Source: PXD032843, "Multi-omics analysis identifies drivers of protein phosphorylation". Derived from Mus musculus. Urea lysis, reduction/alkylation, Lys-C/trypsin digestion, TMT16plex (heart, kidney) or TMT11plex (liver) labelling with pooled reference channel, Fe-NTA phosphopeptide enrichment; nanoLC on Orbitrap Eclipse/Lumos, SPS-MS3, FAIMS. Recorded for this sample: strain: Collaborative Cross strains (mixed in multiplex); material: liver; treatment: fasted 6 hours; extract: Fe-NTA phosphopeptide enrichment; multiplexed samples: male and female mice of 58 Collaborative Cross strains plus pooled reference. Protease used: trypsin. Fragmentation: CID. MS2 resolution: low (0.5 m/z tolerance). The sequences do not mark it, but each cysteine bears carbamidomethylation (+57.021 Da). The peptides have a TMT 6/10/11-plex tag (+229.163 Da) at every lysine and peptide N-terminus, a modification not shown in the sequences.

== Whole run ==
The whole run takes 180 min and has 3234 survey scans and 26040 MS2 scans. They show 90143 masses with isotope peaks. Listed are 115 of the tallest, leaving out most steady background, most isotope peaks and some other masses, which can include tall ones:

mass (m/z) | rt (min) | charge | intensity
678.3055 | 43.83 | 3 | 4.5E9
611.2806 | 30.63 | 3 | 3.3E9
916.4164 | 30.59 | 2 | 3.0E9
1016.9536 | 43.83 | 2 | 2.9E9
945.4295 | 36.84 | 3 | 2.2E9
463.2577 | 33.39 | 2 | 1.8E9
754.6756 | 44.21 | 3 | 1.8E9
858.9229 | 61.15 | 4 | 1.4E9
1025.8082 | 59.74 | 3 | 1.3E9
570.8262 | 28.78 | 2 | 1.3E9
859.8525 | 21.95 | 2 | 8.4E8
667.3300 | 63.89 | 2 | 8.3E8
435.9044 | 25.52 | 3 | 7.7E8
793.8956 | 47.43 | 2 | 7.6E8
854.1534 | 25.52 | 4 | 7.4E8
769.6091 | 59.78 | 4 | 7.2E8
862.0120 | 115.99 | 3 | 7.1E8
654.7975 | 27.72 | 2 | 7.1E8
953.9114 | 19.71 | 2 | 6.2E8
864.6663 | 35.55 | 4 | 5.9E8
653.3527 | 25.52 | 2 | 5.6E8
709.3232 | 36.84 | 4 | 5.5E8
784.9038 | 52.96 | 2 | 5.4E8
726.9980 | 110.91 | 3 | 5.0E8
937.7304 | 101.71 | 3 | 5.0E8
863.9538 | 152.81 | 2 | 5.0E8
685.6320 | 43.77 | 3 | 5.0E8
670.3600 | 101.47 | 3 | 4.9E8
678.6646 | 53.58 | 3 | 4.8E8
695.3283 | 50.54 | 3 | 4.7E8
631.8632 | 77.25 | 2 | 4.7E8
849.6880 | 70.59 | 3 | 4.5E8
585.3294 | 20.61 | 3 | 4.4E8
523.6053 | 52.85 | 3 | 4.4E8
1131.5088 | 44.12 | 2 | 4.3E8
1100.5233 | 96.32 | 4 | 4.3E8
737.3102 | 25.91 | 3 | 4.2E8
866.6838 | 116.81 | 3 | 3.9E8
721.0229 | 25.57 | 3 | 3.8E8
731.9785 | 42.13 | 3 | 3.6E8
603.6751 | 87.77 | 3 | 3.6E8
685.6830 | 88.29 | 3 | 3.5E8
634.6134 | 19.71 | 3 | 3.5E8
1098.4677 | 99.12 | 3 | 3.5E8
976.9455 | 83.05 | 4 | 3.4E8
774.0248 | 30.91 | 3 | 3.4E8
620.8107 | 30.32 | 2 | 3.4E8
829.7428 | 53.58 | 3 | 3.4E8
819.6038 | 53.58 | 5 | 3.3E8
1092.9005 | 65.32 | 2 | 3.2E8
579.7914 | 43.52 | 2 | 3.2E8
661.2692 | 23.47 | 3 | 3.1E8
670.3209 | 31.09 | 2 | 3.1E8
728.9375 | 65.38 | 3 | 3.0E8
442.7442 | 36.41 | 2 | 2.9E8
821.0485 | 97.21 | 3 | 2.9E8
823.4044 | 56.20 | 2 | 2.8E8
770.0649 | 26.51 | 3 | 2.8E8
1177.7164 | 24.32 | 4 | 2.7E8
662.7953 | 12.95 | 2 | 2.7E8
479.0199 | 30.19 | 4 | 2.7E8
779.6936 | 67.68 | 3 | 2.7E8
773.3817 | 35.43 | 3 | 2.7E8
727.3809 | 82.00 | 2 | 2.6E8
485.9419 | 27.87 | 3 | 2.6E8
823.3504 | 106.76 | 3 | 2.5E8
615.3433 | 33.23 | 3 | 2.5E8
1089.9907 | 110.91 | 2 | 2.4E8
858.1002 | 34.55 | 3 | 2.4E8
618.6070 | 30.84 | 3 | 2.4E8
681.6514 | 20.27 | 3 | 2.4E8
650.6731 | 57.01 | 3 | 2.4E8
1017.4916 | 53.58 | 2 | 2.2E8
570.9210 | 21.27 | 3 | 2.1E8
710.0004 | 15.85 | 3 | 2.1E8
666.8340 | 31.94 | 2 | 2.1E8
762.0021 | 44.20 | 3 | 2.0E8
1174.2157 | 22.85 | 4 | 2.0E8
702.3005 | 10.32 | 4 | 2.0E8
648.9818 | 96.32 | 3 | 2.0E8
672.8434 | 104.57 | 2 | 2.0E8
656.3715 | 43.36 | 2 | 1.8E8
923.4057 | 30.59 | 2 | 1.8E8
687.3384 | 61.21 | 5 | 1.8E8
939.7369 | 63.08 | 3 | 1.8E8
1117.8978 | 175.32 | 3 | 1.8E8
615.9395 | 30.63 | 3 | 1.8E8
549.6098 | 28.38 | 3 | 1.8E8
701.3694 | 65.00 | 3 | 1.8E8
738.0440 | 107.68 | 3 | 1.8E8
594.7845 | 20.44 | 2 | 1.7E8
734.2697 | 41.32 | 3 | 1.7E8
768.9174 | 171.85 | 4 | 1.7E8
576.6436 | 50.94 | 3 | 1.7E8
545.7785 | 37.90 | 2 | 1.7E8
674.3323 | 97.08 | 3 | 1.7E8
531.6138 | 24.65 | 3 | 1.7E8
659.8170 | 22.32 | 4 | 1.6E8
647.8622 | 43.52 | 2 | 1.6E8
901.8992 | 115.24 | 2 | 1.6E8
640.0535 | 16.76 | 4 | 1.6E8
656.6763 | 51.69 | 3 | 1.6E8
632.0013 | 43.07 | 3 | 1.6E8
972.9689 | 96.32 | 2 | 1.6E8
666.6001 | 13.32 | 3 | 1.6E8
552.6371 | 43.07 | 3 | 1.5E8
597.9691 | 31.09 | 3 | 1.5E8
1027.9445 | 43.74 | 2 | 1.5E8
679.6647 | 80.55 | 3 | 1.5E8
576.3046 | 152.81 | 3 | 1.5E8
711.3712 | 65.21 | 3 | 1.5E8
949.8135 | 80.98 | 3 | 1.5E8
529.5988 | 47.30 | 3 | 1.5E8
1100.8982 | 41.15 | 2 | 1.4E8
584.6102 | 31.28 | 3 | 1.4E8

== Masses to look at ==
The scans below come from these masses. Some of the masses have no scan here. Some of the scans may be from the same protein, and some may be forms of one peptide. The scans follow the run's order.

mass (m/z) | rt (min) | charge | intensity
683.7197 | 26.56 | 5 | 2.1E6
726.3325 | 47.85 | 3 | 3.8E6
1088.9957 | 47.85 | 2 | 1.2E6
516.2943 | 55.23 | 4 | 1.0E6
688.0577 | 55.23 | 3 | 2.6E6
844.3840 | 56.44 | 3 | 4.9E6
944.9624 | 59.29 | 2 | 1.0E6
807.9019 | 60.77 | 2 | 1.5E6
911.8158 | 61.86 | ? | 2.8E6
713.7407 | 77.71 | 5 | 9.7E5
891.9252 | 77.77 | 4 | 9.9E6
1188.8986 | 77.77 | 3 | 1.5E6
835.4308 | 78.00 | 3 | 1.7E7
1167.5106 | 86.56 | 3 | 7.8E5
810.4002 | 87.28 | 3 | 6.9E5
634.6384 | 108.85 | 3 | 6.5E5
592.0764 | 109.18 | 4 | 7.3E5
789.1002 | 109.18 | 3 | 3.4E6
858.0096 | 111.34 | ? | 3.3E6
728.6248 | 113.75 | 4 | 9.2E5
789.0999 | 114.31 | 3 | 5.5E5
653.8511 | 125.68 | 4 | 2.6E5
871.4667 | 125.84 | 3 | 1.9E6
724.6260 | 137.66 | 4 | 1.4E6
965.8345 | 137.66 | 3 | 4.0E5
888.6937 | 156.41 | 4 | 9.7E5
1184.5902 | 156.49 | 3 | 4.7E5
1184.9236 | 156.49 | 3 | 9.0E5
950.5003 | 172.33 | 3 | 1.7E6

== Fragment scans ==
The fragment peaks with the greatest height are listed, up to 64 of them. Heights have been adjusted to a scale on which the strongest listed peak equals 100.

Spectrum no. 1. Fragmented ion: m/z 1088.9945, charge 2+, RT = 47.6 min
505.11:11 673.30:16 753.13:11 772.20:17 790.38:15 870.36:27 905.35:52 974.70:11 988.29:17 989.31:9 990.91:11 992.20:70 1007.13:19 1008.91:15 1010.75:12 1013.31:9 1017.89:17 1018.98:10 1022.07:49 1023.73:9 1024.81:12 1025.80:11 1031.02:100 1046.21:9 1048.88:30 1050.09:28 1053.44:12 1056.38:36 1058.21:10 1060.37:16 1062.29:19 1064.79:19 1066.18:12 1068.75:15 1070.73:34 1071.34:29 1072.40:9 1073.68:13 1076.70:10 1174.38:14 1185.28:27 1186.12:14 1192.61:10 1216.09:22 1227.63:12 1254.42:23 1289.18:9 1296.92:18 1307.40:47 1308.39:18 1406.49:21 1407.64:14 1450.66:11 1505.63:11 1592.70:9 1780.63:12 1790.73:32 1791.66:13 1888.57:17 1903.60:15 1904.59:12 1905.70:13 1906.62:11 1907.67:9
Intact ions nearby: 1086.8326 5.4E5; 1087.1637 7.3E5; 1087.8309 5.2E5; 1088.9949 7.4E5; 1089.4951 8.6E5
Peptide: S[+79.9663]STSVVSEVSPSSETDNR 0.65; SS[+79.9663]TSVVSEVSPSSETDNR 0.20; SST[+79.9663]SVVSEVSPSSETDNR 0.10; SSTS[+79.9663]VVSEVSPSSETDNR 0.05
Explained peaks under the best match: 505.11 -> y4; 673.30 -> b5-98; 753.13 -> b5-18 or y14^2; 772.20 -> b6-98; 870.36 -> b6; 905.35 -> y8; 988.29 -> b8-98; 989.31 -> b8-98 M+1; 992.20 -> y9; 1058.21 -> a8; 1174.38 -> b10-98; 1185.28 -> b9; 1186.12 -> b9 M+1; 1254.42 -> b10-18; 1307.40 -> y12; 1308.39 -> y12 M+1; 1406.49 -> y13; 1407.64 -> y13 M+1; 1505.63 -> y14; 1592.70 -> y15; 1780.63 -> y17; 1790.73 -> b16-98; 1791.66 -> b16-98 M+1; 1888.57 -> b16

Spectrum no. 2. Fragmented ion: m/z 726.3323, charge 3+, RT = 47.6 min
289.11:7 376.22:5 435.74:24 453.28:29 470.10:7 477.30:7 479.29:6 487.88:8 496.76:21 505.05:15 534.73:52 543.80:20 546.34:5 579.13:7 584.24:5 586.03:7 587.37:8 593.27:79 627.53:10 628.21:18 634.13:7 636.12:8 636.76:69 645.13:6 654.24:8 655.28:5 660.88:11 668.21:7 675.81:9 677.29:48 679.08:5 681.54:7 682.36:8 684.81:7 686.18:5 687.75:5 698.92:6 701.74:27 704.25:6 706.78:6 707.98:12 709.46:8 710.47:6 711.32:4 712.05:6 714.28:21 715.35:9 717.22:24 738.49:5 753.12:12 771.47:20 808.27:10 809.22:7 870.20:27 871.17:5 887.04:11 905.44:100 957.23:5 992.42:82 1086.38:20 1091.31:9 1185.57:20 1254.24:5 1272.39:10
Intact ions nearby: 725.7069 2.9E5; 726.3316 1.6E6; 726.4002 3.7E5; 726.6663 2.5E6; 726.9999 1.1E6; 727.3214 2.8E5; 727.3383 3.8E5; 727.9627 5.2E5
Peptide: SS[+79.9663]TSVVSEVSPSSETDNR 0.35; SSTS[+79.9663]VVSEVSPSSETDNR 0.25; S[+79.9663]STSVVSEVSPSSETDNR 0.20; SST[+79.9663]SVVSEVSPSSETDNR 0.15
Explained peaks under the best match: 435.74 -> b6^2; 453.28 -> y8^2; 496.76 -> y9^2; 505.05 -> y4; 546.34 -> y10^2; 584.24 -> b9-18^2; 593.27 -> b9^2; 634.13 -> y5; 636.76 -> b10^2; 753.12 -> y14^2 or b5-18; 771.47 -> b5; 808.27 -> y7; 870.20 -> b6; 871.17 -> b6 M+1; 905.44 -> y8; 957.23 -> b7; 992.42 -> y9; 1086.38 -> b8; 1091.31 -> y10; 1185.57 -> b9; 1272.39 -> b10

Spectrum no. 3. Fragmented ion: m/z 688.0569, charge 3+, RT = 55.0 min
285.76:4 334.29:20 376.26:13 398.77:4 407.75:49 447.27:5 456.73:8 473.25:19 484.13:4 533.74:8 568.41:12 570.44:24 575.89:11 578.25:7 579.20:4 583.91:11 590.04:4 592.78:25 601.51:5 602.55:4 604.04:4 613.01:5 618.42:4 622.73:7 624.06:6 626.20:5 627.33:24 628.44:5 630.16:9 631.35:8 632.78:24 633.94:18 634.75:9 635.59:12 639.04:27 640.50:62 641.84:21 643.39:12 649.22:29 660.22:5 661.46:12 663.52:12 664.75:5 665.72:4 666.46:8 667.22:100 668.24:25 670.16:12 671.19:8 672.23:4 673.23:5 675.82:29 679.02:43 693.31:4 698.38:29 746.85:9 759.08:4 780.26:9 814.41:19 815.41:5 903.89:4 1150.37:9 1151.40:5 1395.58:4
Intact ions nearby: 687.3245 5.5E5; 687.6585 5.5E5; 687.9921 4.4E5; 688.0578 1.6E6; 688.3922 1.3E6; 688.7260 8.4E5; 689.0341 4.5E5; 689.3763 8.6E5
Peptide: KGTS[+79.9663]PGSELPPPK 0.90; KGT[+79.9663]SPGSELPPPK 0.10
Explained peaks under the best match: 285.76 -> y3^2; 334.29 -> y4^2; 376.26 -> y1; 407.75 -> b4-98^2; 473.25 -> y2; 533.74 -> b6^2; 568.41 -> b7-18^2; 570.44 -> y3; 575.89 -> y9^2; 592.78 -> b8-98^2; 627.33 -> b2-17; 628.44 -> b2-17 M+1; 632.78 -> b8-18^2; 641.84 -> b8^2; 649.22 -> b9-98^2 or y4-18; 667.22 -> y4; 668.24 -> y4 M+1; 698.38 -> b9^2 or b10-98^2; 746.85 -> b10^2 or b11-98^2; 780.26 -> y5; 814.41 -> b4-98; 815.41 -> b4-98 M+1; 1395.58 -> b9

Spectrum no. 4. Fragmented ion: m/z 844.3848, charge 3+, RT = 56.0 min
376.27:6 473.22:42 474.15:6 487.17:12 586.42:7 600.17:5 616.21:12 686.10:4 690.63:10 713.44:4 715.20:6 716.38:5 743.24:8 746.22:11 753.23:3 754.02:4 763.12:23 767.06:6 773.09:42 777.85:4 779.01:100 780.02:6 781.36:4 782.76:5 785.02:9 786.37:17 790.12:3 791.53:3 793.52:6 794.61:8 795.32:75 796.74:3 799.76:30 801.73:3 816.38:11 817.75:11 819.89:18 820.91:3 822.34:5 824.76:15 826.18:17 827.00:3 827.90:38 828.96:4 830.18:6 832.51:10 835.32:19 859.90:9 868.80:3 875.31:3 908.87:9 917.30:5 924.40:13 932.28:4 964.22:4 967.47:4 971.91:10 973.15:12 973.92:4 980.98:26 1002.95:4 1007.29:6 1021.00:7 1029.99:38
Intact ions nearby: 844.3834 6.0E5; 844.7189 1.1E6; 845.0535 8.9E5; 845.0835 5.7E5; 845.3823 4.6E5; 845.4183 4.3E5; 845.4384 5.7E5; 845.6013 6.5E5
Peptide: TAS[+79.9663]ETRSEGS[+79.9663]EYEEIPK 0.20; TASETRS[+79.9663]EGS[+79.9663]EYEEIPK 0.20; TAS[+79.9663]ET[+79.9663]RSEGSEYEEIPK 0.15; TAS[+79.9663]ETRS[+79.9663]EGSEYEEIPK 0.10; another sequence or form 0.35
Explained peaks under the best match: 376.27 -> y1; 473.22 -> y2; 474.15 -> y2 M+1; 763.12 -> b11^2; 781.36 -> b5-18; 795.32 -> b12-98^2; 835.32 -> b12-18^2; 859.90 -> b13-98^2; 924.40 -> b14-98^2; 973.15 -> y14-18^2 or b14^2; 980.98 -> b15-98^2; 1029.99 -> b15^2

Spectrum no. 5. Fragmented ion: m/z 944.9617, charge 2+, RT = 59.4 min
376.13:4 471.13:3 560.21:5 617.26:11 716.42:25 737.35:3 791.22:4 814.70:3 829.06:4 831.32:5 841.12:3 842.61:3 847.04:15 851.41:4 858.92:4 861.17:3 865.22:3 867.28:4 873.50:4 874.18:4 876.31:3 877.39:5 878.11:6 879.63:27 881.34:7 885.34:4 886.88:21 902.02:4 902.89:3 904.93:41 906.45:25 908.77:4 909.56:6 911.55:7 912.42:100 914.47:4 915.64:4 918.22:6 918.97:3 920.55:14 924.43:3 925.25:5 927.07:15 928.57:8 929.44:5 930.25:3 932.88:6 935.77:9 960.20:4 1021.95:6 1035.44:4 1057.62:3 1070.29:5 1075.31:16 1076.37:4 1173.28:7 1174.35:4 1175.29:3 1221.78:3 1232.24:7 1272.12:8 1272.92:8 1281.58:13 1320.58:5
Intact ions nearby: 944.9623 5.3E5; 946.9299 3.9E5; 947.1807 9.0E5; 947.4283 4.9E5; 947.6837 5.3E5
Peptide: TAS[+79.9663]CSELDVGPSK 0.60; T[+79.9663]ASCSELDVGPSK 0.25; TASCS[+79.9663]ELDVGPSK 0.15
Explained peaks under the best match: 376.13 -> y1; 471.13 -> b3-98; 560.21 -> y3; 617.26 -> y4; 716.42 -> y5; 831.32 -> y6; 847.04 -> b6-98; 927.07 -> b6-18; 935.77 -> parent-18^2; 1075.31 -> b8-98; 1076.37 -> b8-98 M+1; 1173.28 -> b8; 1320.58 -> y10

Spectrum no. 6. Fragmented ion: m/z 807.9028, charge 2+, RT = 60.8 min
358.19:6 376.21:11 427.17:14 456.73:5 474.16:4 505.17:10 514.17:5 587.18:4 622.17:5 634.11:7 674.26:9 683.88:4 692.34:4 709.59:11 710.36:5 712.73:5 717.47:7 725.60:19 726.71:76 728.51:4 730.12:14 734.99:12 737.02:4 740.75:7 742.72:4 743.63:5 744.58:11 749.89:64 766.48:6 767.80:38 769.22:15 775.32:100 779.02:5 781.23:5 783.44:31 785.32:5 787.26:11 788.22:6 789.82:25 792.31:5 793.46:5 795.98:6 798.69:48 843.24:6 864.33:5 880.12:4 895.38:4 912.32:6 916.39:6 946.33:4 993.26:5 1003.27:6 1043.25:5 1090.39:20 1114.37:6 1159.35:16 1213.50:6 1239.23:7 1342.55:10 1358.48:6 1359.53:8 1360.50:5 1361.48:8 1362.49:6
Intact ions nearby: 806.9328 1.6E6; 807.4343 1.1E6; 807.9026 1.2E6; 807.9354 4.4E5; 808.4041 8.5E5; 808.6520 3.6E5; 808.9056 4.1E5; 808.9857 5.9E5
Peptide: QS[+79.9663]SSEISLAVER 0.85; QSS[+79.9663]SEISLAVER 0.05
Explained peaks under the best match: 358.19 -> b1; 427.17 -> b2-98; 474.16 -> y4; 514.17 -> b3-98; 587.18 -> y5; 674.26 -> y6; 730.12 -> b5-98; 769.22 -> y7-18; 787.26 -> y7; 788.22 -> y7 M+1; 798.69 -> parent-18^2; 843.24 -> b6-98; 916.39 -> y8; 1003.27 -> y9; 1043.25 -> b8-98; 1090.39 -> y10; 1114.37 -> b9-98; 1159.35 -> y11-98; 1213.50 -> b10-98; 1342.55 -> b11-98

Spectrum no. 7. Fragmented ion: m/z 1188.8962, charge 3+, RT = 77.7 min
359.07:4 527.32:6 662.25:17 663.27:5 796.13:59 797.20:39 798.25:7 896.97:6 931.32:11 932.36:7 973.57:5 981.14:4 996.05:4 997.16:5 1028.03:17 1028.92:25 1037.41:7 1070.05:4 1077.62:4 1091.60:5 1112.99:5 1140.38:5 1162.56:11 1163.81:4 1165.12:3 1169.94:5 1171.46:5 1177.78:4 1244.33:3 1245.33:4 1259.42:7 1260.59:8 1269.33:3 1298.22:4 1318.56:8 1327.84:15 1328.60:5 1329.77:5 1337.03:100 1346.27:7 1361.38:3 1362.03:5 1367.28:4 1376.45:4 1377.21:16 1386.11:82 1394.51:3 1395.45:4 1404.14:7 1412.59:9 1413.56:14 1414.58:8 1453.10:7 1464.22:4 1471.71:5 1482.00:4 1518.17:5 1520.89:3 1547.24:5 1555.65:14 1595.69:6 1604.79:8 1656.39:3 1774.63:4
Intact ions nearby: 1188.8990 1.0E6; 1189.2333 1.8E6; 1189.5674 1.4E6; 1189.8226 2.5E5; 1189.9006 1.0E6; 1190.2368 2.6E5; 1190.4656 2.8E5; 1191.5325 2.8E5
Peptide: EPAPGDPGCGPEELRPPS[+79.9663]PASPEGPDTGQK 0.95
Explained peaks: 527.32 -> b3; 662.25 -> y4; 796.13 -> b6; 797.20 -> b6 M+1; 931.32 -> y7; 1028.03 -> b18-98^2; 1140.38 -> y9-17; 1327.84 -> y23-18^2 or y23-17^2; 1337.03 -> y23^2 or b24-18^2; 1386.11 -> b25-17^2 or b25-18^2; 1412.59 -> y12; 1482.00 -> b28-98^2; 1555.65 -> y28^2

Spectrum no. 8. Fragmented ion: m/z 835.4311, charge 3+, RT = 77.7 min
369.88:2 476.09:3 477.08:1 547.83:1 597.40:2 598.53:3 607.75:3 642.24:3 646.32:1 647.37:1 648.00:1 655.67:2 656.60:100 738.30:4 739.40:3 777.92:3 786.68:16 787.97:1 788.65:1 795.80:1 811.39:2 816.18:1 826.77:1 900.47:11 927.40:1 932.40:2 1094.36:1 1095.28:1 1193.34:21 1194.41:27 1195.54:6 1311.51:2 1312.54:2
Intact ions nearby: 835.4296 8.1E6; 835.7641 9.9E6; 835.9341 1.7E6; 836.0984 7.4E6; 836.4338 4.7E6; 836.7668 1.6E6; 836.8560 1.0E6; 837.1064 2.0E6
Peptide: EGPEPPEEVPPPTT[+79.9663]PPAPK 0.75; EGPEPPEEVPPPT[+79.9663]TPPAPK 0.15
Explained peaks under the best match: 597.40 -> b9^2; 642.24 -> b4; 656.60 -> y10^2; 738.30 -> y5; 739.40 -> y5 M+1; 1094.36 -> b8; 1193.34 -> b9; 1311.51 -> y10; 1312.54 -> y11-98

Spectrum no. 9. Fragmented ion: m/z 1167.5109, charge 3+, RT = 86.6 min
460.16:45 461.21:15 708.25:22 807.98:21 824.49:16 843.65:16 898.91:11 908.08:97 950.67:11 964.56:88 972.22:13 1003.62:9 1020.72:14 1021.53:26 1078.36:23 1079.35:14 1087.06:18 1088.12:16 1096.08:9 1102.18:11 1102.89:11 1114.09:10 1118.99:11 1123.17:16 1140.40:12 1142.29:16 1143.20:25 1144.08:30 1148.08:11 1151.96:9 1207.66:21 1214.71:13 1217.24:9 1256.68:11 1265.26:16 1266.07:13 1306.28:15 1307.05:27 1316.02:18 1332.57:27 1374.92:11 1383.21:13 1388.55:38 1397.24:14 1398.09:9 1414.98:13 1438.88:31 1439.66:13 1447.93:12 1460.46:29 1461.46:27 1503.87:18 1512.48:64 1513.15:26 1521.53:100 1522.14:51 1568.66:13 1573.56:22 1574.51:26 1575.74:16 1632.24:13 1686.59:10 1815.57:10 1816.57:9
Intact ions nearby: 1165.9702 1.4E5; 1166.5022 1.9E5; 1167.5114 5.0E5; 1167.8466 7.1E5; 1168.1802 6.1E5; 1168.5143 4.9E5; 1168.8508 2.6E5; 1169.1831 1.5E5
Peptide: THAVSVSETDDY[+79.9663]AEIIDEEDTYTM[+15.9949]PSTR 0.98
Explained peaks: 460.16 -> y4; 461.21 -> y4 M+1; 708.25 -> y6; 807.98 -> b12^2; 824.49 -> b6; 843.65 -> y14^2 or b13^2; 898.91 -> b14-18^2; 908.08 -> b14^2 or y15^2; 964.56 -> b15^2; 972.22 -> y8; 1078.36 -> b17^2; 1123.17 -> y18^2; 1143.20 -> b18^2; 1207.66 -> b19^2; 1265.26 -> b20^2; 1316.02 -> b21^2; 1388.55 -> y23^2; 1397.24 -> b22^2; 1447.93 -> b23^2; 1460.46 -> y12; 1461.46 -> y12 M+1; 1521.53 -> b24^2; 1573.56 -> y13; 1574.51 -> y13 M+1; 1686.59 -> y14; 1815.57 -> y15; 1816.57 -> y15 M+1

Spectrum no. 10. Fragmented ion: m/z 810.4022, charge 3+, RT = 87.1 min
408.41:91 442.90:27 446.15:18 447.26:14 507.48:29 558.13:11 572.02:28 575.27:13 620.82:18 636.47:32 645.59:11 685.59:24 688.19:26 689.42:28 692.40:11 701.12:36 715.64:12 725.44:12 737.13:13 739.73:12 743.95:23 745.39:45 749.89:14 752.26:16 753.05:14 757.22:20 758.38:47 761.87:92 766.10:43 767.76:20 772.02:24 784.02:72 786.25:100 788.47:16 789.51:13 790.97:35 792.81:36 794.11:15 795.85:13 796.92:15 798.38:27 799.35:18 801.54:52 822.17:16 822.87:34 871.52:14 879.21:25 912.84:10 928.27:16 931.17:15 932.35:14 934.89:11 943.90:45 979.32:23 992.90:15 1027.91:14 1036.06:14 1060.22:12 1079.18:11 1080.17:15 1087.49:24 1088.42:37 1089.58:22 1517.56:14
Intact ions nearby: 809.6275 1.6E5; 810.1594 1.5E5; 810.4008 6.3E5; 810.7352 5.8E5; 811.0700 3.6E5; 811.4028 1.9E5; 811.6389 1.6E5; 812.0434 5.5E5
Peptide: KIDS[+79.9663]EEEENELEALSR 0.99
Explained peaks: 408.41 -> b3^2; 442.90 -> b4-98^2; 446.15 -> y4; 507.48 -> b5-98^2; 572.02 -> b6-98^2; 575.27 -> y5; 620.82 -> b6^2; 636.47 -> b7-98^2; 685.59 -> b7^2; 688.19 -> y6; 701.12 -> b8-98^2; 749.89 -> b8^2; 758.38 -> b9-98^2; 822.87 -> b10-98^2; 871.52 -> b10^2; 879.21 -> b11-98^2; 928.27 -> b11^2; 943.90 -> b12-98^2; 979.32 -> b13-98^2; 992.90 -> b12^2; 1027.91 -> b13^2; 1079.18 -> b15-98^2

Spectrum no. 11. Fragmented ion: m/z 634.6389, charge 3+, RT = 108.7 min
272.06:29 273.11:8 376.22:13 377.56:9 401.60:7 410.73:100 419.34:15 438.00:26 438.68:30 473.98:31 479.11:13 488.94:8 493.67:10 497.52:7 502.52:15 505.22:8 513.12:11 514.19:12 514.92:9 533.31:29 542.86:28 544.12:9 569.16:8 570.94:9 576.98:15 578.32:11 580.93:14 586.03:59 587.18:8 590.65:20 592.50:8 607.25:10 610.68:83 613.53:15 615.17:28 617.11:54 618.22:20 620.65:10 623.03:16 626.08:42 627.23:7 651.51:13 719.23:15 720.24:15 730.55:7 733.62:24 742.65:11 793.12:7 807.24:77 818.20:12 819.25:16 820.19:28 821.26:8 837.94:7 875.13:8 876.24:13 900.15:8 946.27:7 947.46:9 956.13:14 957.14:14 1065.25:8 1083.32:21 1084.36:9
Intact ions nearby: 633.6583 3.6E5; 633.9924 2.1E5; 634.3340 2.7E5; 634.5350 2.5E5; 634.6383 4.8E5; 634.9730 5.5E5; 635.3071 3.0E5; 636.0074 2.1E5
Peptide: NVFEVGAGDS[+79.9663]PTFPR 0.98
Explained peaks: 272.06 -> y2; 401.60 -> y7-98^2; 419.34 -> y3; 473.98 -> b7^2; 479.11 -> y8^2; 502.52 -> b8^2; 505.22 -> y9-18^2; 514.19 -> y9^2; 542.86 -> y10^2; 592.50 -> y11^2; 617.11 -> y5; 618.22 -> y5 M+1; 719.23 -> b4; 730.55 -> y13^2; 742.65 -> b12^2; 807.24 -> b13-18^2; 946.27 -> b7

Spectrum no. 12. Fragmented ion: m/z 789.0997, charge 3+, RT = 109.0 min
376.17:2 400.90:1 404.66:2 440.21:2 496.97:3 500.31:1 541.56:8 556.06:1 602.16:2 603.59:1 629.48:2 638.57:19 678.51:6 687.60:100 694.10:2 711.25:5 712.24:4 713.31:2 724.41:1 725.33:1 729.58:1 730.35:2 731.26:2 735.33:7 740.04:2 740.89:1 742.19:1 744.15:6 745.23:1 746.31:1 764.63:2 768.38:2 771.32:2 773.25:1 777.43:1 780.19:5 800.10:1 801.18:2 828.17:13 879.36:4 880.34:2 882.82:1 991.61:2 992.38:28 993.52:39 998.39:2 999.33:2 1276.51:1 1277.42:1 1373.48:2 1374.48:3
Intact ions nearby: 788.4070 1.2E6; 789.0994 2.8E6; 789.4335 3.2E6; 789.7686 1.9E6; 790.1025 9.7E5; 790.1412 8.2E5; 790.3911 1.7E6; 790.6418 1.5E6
Peptide: EIPAAPALPPT[+79.9663]PTPTPEK 0.65; EIPAAPALPPTPT[+79.9663]PTPEK 0.20; EIPAAPALPPTPTPT[+79.9663]PEK 0.10
Explained peaks under the best match: 376.17 -> y1; 541.56 -> y8-98^2; 602.16 -> y3; 638.57 -> y9^2 or y10-98^2; 687.60 -> y10^2; 711.25 -> b5; 744.15 -> y11^2; 828.17 -> y13^2; 879.36 -> b7; 880.34 -> b7 M+1; 992.38 -> b8; 1276.51 -> y9

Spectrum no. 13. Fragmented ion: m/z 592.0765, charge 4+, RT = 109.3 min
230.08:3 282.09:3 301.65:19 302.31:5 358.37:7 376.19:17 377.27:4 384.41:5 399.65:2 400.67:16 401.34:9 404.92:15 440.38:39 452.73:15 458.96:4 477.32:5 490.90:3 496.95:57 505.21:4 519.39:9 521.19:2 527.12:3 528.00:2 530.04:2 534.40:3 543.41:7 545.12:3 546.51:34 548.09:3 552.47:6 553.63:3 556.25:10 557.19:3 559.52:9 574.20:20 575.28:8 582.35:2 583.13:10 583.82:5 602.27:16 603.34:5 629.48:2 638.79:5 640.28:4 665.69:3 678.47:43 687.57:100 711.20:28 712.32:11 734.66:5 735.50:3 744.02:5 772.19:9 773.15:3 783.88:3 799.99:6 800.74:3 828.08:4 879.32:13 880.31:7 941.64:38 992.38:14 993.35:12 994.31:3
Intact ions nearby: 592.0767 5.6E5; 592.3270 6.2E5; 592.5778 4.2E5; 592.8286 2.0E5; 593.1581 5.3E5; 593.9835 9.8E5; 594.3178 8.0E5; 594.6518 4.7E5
Peptide: EIPAAPALPPT[+79.9663]PTPTPEK 0.55; EIPAAPALPPTPT[+79.9663]PTPEK 0.40
Explained peaks under the best match: 301.65 -> y3^2; 376.19 -> y1; 377.27 -> y1 M+1; 400.67 -> y5^2; 440.38 -> b7^2; 496.95 -> b8^2; 505.21 -> y2; 602.27 -> y3; 603.34 -> y3 M+1; 640.28 -> b4; 678.47 -> y10-18^2; 687.57 -> y10^2; 711.20 -> b5; 712.32 -> b5 M+1; 879.32 -> b7; 880.31 -> b7 M+1; 992.38 -> b8

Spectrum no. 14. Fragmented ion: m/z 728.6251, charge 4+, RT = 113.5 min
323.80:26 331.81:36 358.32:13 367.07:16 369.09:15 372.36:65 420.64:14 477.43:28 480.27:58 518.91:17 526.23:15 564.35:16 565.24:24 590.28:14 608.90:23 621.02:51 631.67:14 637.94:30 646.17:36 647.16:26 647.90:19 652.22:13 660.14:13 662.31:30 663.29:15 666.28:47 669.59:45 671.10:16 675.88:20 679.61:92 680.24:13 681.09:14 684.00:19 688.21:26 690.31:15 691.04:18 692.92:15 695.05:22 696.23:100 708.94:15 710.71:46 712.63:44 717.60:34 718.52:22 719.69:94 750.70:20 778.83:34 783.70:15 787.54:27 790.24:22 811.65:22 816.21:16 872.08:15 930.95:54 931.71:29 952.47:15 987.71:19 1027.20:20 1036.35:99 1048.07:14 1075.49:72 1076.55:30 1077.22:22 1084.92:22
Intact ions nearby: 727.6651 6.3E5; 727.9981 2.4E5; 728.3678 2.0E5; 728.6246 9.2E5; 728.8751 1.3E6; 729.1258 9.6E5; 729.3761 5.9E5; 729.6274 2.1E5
Peptide: HLPS[+79.9663]PPLTQEM[+15.9949]DLHSIAGPPVPPR 0.99
Explained peaks: 323.80 -> b4-98^2; 331.81 -> y6^2; 367.07 -> b1; 369.09 -> y3; 372.36 -> b5-98^2; 477.43 -> b7-98^2; 480.27 -> b2; 526.23 -> b7^2; 564.35 -> y11^2; 565.24 -> y5; 621.02 -> y12^2; 662.31 -> y6; 663.29 -> y6 M+1; 778.83 -> b11^2 or y22-98^3; 787.54 -> b12-98^2; 790.24 -> y8; 811.65 -> y22^3; 930.95 -> y17^2; 987.71 -> y18^2; 1036.35 -> y19^2; 1048.07 -> b17-98^2; 1084.92 -> y20^2

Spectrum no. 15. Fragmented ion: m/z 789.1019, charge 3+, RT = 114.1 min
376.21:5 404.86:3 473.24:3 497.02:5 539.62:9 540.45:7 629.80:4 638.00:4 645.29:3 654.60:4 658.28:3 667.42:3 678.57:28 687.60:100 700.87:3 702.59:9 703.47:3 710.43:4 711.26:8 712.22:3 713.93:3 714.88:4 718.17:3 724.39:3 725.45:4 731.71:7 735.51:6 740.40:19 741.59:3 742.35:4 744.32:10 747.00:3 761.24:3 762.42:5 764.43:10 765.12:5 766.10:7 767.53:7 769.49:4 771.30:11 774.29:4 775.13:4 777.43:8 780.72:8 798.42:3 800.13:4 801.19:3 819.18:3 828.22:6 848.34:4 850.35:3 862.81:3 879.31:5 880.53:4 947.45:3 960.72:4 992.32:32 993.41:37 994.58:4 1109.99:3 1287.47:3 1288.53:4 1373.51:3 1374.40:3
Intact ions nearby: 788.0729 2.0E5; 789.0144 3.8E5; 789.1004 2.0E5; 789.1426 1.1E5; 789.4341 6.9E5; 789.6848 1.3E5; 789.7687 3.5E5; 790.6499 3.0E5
Peptide: EIPAAPALPPTPT[+79.9663]PTPEK 0.60; EIPAAPALPPTPTPT[+79.9663]PEK 0.35
Explained peaks under the best match: 376.21 -> y1; 539.62 -> y7^2; 678.57 -> y10-18^2 or y10-17^2; 687.60 -> y10^2; 711.26 -> b5; 712.22 -> b5 M+1; 744.32 -> y11^2; 879.31 -> b7; 947.45 -> y16^2; 992.32 -> b8; 1287.47 -> b11; 1373.51 -> y10; 1374.40 -> y10 M+1

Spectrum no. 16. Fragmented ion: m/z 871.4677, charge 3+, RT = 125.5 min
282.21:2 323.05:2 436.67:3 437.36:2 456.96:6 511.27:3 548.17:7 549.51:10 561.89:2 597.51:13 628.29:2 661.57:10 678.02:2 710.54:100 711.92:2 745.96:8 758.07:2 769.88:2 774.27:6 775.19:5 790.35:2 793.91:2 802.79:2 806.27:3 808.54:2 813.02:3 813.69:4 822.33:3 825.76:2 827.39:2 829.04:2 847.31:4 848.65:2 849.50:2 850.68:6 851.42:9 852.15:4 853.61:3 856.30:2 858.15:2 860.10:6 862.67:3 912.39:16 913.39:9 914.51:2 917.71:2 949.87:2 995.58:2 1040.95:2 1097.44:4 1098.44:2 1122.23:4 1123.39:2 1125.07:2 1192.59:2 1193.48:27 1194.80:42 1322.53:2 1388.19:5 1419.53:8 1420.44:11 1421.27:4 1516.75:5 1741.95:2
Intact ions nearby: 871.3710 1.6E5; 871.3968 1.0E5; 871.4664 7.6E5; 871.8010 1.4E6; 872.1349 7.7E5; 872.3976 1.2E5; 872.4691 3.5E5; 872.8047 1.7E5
Peptide: EGVLGQVPLAPPQPGAPPS[+79.9663]PAPAR 0.99
Explained peaks: 436.67 -> y8^2; 511.27 -> y5; 549.51 -> y11^2; 597.51 -> b10^2; 628.29 -> b4; 661.57 -> y13^2 or y14-98^2; 710.54 -> y14^2; 745.96 -> y15^2; 774.27 -> y8-98; 850.68 -> y17^2; 912.39 -> b7; 913.39 -> b7 M+1; 1097.44 -> y11; 1098.44 -> y11 M+1; 1193.48 -> b10; 1322.53 -> y13; 1419.53 -> y14

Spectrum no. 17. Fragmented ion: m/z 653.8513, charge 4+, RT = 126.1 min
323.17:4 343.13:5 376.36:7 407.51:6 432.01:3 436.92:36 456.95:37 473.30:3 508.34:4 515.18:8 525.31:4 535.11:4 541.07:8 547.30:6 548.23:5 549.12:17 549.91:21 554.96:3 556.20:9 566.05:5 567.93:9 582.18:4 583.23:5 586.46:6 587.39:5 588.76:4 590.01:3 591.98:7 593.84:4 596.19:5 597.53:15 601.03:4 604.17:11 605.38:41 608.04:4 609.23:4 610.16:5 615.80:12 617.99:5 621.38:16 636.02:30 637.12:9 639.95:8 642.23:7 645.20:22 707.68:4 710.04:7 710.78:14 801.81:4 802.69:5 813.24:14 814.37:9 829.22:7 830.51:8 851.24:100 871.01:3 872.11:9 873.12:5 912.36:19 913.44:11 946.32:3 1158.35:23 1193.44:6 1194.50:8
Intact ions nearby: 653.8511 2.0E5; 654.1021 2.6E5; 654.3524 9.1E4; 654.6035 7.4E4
Same neutral mass as scan 16, in a different charge state. Shared peaks include that scan's b7, b10, y8^2, y11^2 and y14^2.
Peptide: EGVLGQVPLAPPQPGAPPS[+79.9663]PAPAR 0.90
Explained peaks: 343.13 -> y3; 436.92 -> y8^2; 456.95 -> b7^2; 515.18 -> b3; 549.12 -> y11^2; 604.17 -> y12-18^2; 610.16 -> b4-18; 710.78 -> y14^2; 801.81 -> y17-98^2; 813.24 -> b6; 814.37 -> b6 M+1; 851.24 -> y17^2; 871.01 -> b16^2; 872.11 -> y8; 873.12 -> y8 M+1; 912.36 -> b7; 913.44 -> b7 M+1; 1193.44 -> b10

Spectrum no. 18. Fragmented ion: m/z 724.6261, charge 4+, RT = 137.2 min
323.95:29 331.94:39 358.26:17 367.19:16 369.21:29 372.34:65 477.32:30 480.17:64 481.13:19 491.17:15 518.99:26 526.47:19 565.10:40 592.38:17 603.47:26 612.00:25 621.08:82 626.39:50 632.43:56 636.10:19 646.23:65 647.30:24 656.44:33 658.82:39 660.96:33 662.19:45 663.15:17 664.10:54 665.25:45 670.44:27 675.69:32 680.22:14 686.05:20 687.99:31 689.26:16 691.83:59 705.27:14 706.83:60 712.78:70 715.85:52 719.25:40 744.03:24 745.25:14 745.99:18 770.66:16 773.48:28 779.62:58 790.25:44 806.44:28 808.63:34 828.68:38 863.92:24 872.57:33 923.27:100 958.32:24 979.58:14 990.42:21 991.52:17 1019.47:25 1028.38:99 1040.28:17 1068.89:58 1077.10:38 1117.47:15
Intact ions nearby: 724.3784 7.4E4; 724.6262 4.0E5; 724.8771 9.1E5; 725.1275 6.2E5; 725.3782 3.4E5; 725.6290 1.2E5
Compared with scan 14, this peptide measures about 16.00 Da lighter. The peaks in common include that scan's b1, b2, y5, y6, y8 and y12^2. Shifted by that mass, divided by the ion's charge: scan 14's y17^2 to 923.27, y18^2 to 979.58, y19^2 to 1028.38.
Peptide: HLPS[+79.9663]PPLTQEMDLHSIAGPPVPPR 0.95; HLPSPPLT[+79.9663]QEMDLHSIAGPPVPPR 0.05
Explained peaks under the best match: 367.19 -> b1; 477.32 -> b7-98^2; 480.17 -> b2; 481.13 -> b2 M+1; 565.10 -> y5; 621.08 -> y12^2; 636.10 -> b14^3; 646.23 -> b4-98; 647.30 -> b4-98 M+1; 656.44 -> b10-98^2; 662.19 -> y6; 663.15 -> y6 M+1; 705.27 -> b10^2; 719.25 -> y7; 770.66 -> b11^2; 790.25 -> y8; 808.63 -> y15^2; 828.68 -> b12^2; 872.57 -> y16^2; 923.27 -> y17^2; 979.58 -> y18^2; 990.42 -> y10; 991.52 -> y10 M+1; 1028.38 -> y19^2; 1117.47 -> b18^2

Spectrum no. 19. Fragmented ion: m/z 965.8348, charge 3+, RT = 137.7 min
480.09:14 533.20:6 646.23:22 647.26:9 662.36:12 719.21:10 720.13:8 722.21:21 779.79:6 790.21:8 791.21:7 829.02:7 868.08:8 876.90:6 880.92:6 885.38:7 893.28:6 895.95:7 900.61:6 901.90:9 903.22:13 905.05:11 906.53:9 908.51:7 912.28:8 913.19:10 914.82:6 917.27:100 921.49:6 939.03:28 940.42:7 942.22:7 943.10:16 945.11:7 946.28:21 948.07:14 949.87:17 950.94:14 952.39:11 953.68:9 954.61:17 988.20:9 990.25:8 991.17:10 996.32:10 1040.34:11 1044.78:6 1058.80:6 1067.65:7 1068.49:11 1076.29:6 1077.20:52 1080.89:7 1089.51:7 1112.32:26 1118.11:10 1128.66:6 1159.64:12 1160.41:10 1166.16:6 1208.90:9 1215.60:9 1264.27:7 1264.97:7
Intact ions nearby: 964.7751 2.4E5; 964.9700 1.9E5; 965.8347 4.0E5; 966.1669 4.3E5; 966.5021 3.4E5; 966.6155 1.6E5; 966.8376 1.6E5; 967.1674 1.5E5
Peptide: HLPS[+79.9663]PPLTQEMDLHSIAGPPVPPR 0.50; HLPSPPLTQEMDLHS[+79.9663]IAGPPVPPR 0.40; HLPSPPLT[+79.9663]QEMDLHSIAGPPVPPR 0.10
Explained peaks under the best match: 480.09 -> b2; 646.23 -> b4-98; 647.26 -> b4-98 M+1; 662.36 -> y6; 719.21 -> y7; 790.21 -> y8; 903.22 -> y9; 948.07 -> b15-98^2; 953.68 -> b14^2; 990.25 -> y10; 1068.49 -> b18-98^2; 1159.64 -> y22-98^2 or y21^2; 1208.90 -> y22^2; 1264.97 -> y23^2

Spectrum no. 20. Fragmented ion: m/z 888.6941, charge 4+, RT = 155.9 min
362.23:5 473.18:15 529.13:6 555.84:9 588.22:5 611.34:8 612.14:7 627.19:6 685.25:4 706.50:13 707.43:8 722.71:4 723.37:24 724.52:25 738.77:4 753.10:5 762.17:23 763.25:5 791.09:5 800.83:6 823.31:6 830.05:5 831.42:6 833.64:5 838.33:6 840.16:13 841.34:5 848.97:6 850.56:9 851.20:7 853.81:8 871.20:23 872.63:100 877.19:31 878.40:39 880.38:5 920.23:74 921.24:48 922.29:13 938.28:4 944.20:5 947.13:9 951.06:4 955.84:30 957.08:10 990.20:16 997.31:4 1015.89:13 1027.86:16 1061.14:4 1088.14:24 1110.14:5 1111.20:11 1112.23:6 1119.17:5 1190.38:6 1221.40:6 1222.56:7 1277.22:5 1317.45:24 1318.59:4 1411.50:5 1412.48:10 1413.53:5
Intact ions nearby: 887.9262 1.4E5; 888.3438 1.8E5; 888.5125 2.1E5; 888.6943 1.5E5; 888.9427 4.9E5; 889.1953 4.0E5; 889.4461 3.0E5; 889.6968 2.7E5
Peptide: SETPPVPPPPPY[+79.9663]LANYPGFPENGTPGPPISR 0.35; SET[+79.9663]PPVPPPPPYLANYPGFPENGTPGPPISR 0.15; another sequence or form 0.50
Explained peaks under the best match: 611.34 -> y12^2; 706.50 -> y7-17; 707.43 -> y7-17 M+1; 723.37 -> y7; 762.17 -> y15^2; 877.19 -> b14^2; 1015.89 -> b16^2

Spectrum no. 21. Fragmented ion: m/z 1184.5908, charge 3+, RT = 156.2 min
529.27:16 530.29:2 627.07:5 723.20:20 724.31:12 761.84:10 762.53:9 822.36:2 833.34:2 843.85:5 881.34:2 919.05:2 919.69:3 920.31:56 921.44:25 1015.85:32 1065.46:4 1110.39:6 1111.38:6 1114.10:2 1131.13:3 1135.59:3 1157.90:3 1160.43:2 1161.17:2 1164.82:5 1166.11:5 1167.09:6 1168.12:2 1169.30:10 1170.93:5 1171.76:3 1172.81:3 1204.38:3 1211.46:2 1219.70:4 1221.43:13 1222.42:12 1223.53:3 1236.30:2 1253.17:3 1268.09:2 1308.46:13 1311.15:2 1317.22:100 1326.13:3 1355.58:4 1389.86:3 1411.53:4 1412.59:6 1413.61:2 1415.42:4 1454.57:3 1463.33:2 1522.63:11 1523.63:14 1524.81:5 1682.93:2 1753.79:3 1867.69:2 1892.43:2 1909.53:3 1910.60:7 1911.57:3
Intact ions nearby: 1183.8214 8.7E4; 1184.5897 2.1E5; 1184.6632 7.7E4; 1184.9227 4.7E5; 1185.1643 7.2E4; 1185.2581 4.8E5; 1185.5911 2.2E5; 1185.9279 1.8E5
Peptide: SET[+79.9663]PPVPPPPPYLANYPGFPENGTPGPPISR 0.60; S[+79.9663]ETPPVPPPPPYLANYPGFPENGTPGPPISR 0.25
Explained peaks under the best match: 529.27 -> b3-98; 530.29 -> b3-98 M+1; 627.07 -> b3; 723.20 -> y7 or b5-98; 761.84 -> y15^2; 822.36 -> b6-98; 881.34 -> y9; 920.31 -> b6; 921.44 -> b6 M+1; 1015.85 -> b16^2; 1170.93 -> y22^2; 1211.46 -> b9; 1219.70 -> y23^2; 1221.43 -> y12; 1222.42 -> y12 M+1; 1268.09 -> y24^2; 1308.46 -> b10; 1355.58 -> b23-18^2; 1522.63 -> y15

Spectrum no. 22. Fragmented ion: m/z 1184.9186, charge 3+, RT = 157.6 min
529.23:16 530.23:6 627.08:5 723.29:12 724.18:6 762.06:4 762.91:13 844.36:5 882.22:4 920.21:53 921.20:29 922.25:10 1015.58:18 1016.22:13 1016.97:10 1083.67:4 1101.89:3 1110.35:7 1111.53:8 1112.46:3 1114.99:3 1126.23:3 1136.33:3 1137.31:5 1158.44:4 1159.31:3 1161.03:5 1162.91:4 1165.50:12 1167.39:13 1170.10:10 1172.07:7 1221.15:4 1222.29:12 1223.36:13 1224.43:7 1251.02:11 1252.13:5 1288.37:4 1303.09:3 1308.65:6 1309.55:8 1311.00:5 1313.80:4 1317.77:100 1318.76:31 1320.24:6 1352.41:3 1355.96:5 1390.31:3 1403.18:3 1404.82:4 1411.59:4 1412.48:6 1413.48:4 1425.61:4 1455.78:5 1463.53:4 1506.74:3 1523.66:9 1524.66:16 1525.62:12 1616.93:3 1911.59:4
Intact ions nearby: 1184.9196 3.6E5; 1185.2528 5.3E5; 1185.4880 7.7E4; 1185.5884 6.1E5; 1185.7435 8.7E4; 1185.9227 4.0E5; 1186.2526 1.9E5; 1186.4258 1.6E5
Peptide: S[+79.9663]ETPPVPPPPPYLANYPGFPEN[+0.9840]GTPGPPISR 0.70; another sequence or form 0.30
Explained peaks: 529.23 -> b3-98; 530.23 -> b3-98 M+1; 627.08 -> b3; 723.29 -> y7; 920.21 -> b6; 921.20 -> b6 M+1; 1015.58 -> b16^2; 1016.22 -> b8-98; 1165.50 -> b20-98^2; 1222.29 -> y12; 1352.41 -> y13-17; 1355.96 -> b23-18^2; 1463.53 -> y28^2; 1523.66 -> y15

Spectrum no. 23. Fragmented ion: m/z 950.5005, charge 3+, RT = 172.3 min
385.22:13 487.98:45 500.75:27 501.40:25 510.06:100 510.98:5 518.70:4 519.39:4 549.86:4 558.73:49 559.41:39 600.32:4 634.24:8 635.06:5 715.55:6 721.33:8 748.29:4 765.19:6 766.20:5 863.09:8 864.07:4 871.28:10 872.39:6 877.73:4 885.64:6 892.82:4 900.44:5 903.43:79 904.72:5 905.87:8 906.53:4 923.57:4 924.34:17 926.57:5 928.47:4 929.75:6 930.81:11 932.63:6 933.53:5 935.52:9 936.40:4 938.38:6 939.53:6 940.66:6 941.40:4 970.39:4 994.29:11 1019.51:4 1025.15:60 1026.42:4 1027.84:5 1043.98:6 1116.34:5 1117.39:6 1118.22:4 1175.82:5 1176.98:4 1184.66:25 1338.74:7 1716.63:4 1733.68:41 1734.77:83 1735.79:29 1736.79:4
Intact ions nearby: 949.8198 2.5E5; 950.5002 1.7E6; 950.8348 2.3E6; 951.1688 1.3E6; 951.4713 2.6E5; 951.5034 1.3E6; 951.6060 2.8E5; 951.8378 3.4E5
Peptide: LAWVGDVFTTTPTDPRPLTS[+79.9663]PLR 0.85; LAWVGDVFTTTPTDPRPLT[+79.9663]SPLR 0.05
Explained peaks under the best match: 385.22 -> y3; 510.06 -> y8^2 or y9-98^2; 558.73 -> y9^2; 600.32 -> b3; 748.29 -> y6-18; 765.19 -> y7-98; 863.09 -> y7; 864.07 -> y7 M+1; 871.28 -> b6; 872.39 -> b6 M+1; 970.39 -> b7; 994.29 -> b16^2; 1019.51 -> y8; 1117.39 -> b8; 1118.22 -> b8 M+1; 1733.68 -> b14

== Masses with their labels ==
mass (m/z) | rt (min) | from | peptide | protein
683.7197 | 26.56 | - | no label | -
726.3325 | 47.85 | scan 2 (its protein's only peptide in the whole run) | SS[+79.9663]TSVVSEVSPSSETDNR (site uncertain) | Golga3 (rests on one peptide)
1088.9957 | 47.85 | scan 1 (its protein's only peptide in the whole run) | S[+79.9663]STSVVSEVSPSSETDNR (site uncertain) | Golga3 (rests on one peptide)
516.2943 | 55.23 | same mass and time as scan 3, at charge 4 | KGTS[+79.9663]PGSELPPPK (site uncertain) | Prrc2a
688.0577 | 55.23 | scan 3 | KGTS[+79.9663]PGSELPPPK (site uncertain) | Prrc2a
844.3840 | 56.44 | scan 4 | TAS[+79.9663]ETRSEGS[+79.9663]EYEEIPK (only a guess) | Prrc2a, if the peptide is right
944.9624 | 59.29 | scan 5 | TAS[+79.9663]CSELDVGPSK (site uncertain) | Kif13a
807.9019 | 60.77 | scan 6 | QS[+79.9663]SSEISLAVER (site uncertain) | Prrc2a
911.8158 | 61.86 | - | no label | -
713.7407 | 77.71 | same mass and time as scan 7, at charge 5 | EPAPGDPGCGPEELRPPS[+79.9663]PASPEGPDTGQK | Oxr1
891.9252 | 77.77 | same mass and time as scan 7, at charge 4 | EPAPGDPGCGPEELRPPS[+79.9663]PASPEGPDTGQK | Oxr1
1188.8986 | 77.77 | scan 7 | EPAPGDPGCGPEELRPPS[+79.9663]PASPEGPDTGQK | Oxr1
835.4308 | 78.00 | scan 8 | EGPEPPEEVPPPTT[+79.9663]PPAPK (site uncertain) | Prrc2a
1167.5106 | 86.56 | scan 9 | THAVSVSETDDY[+79.9663]AEIIDEEDTYTM[+15.9949]PSTR | Ptk2
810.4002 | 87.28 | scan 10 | KIDS[+79.9663]EEEENELEALSR | Kif13a
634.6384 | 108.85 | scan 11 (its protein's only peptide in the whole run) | NVFEVGAGDS[+79.9663]PTFPR | Map3k11 (rests on one peptide)
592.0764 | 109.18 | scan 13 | EIPAAPALPPT[+79.9663]PTPTPEK (site uncertain) | Prrc2a
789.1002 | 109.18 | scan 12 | EIPAAPALPPT[+79.9663]PTPTPEK (site uncertain) | Prrc2a
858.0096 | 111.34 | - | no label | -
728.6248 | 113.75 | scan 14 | HLPS[+79.9663]PPLTQEM[+15.9949]DLHSIAGPPVPPR | Sos1
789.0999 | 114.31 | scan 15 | EIPAAPALPPTPT[+79.9663]PTPEK (site uncertain) | Prrc2a
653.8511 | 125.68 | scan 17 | EGVLGQVPLAPPQPGAPPS[+79.9663]PAPAR | Prrc2a
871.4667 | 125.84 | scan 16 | EGVLGQVPLAPPQPGAPPS[+79.9663]PAPAR | Prrc2a
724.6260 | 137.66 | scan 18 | HLPS[+79.9663]PPLTQEMDLHSIAGPPVPPR (site uncertain) | Sos1
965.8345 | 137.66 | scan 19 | HLPS[+79.9663]PPLTQEMDLHSIAGPPVPPR (site uncertain) | Sos1
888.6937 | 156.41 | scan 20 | SETPPVPPPPPY[+79.9663]LANYPGFPENGTPGPPISR (only a guess) | Prrc2a, if the peptide is right
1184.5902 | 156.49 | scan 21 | SET[+79.9663]PPVPPPPPYLANYPGFPENGTPGPPISR (site uncertain) | Prrc2a
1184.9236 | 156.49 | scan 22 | S[+79.9663]ETPPVPPPPPYLANYPGFPEN[+0.9840]GTPGPPISR (uncertain) | Prrc2a, if the peptide is right
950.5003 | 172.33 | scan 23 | LAWVGDVFTTTPTDPRPLTS[+79.9663]PLR (site uncertain) | Prrc2a

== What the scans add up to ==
- Scans 3, 6, 8, 12, 13, 15, 16, 17, 21 and 23: 7 peptides of Protein PRRC2A (Prrc2a, Q7TSC1). These scans cover residues 375-387, 453-464, 525-542, 596-614, 789-811, 823-853 and 1127-1150 of its 2158 residues. Scans 4, 20 and 22 may belong here too.
- Scans 5 and 10: 2 peptides of Kinesin family member 13A (Kif13a, A0A286YEC5). These scans cover residues 530-545 and 700-712 of its 801 residues.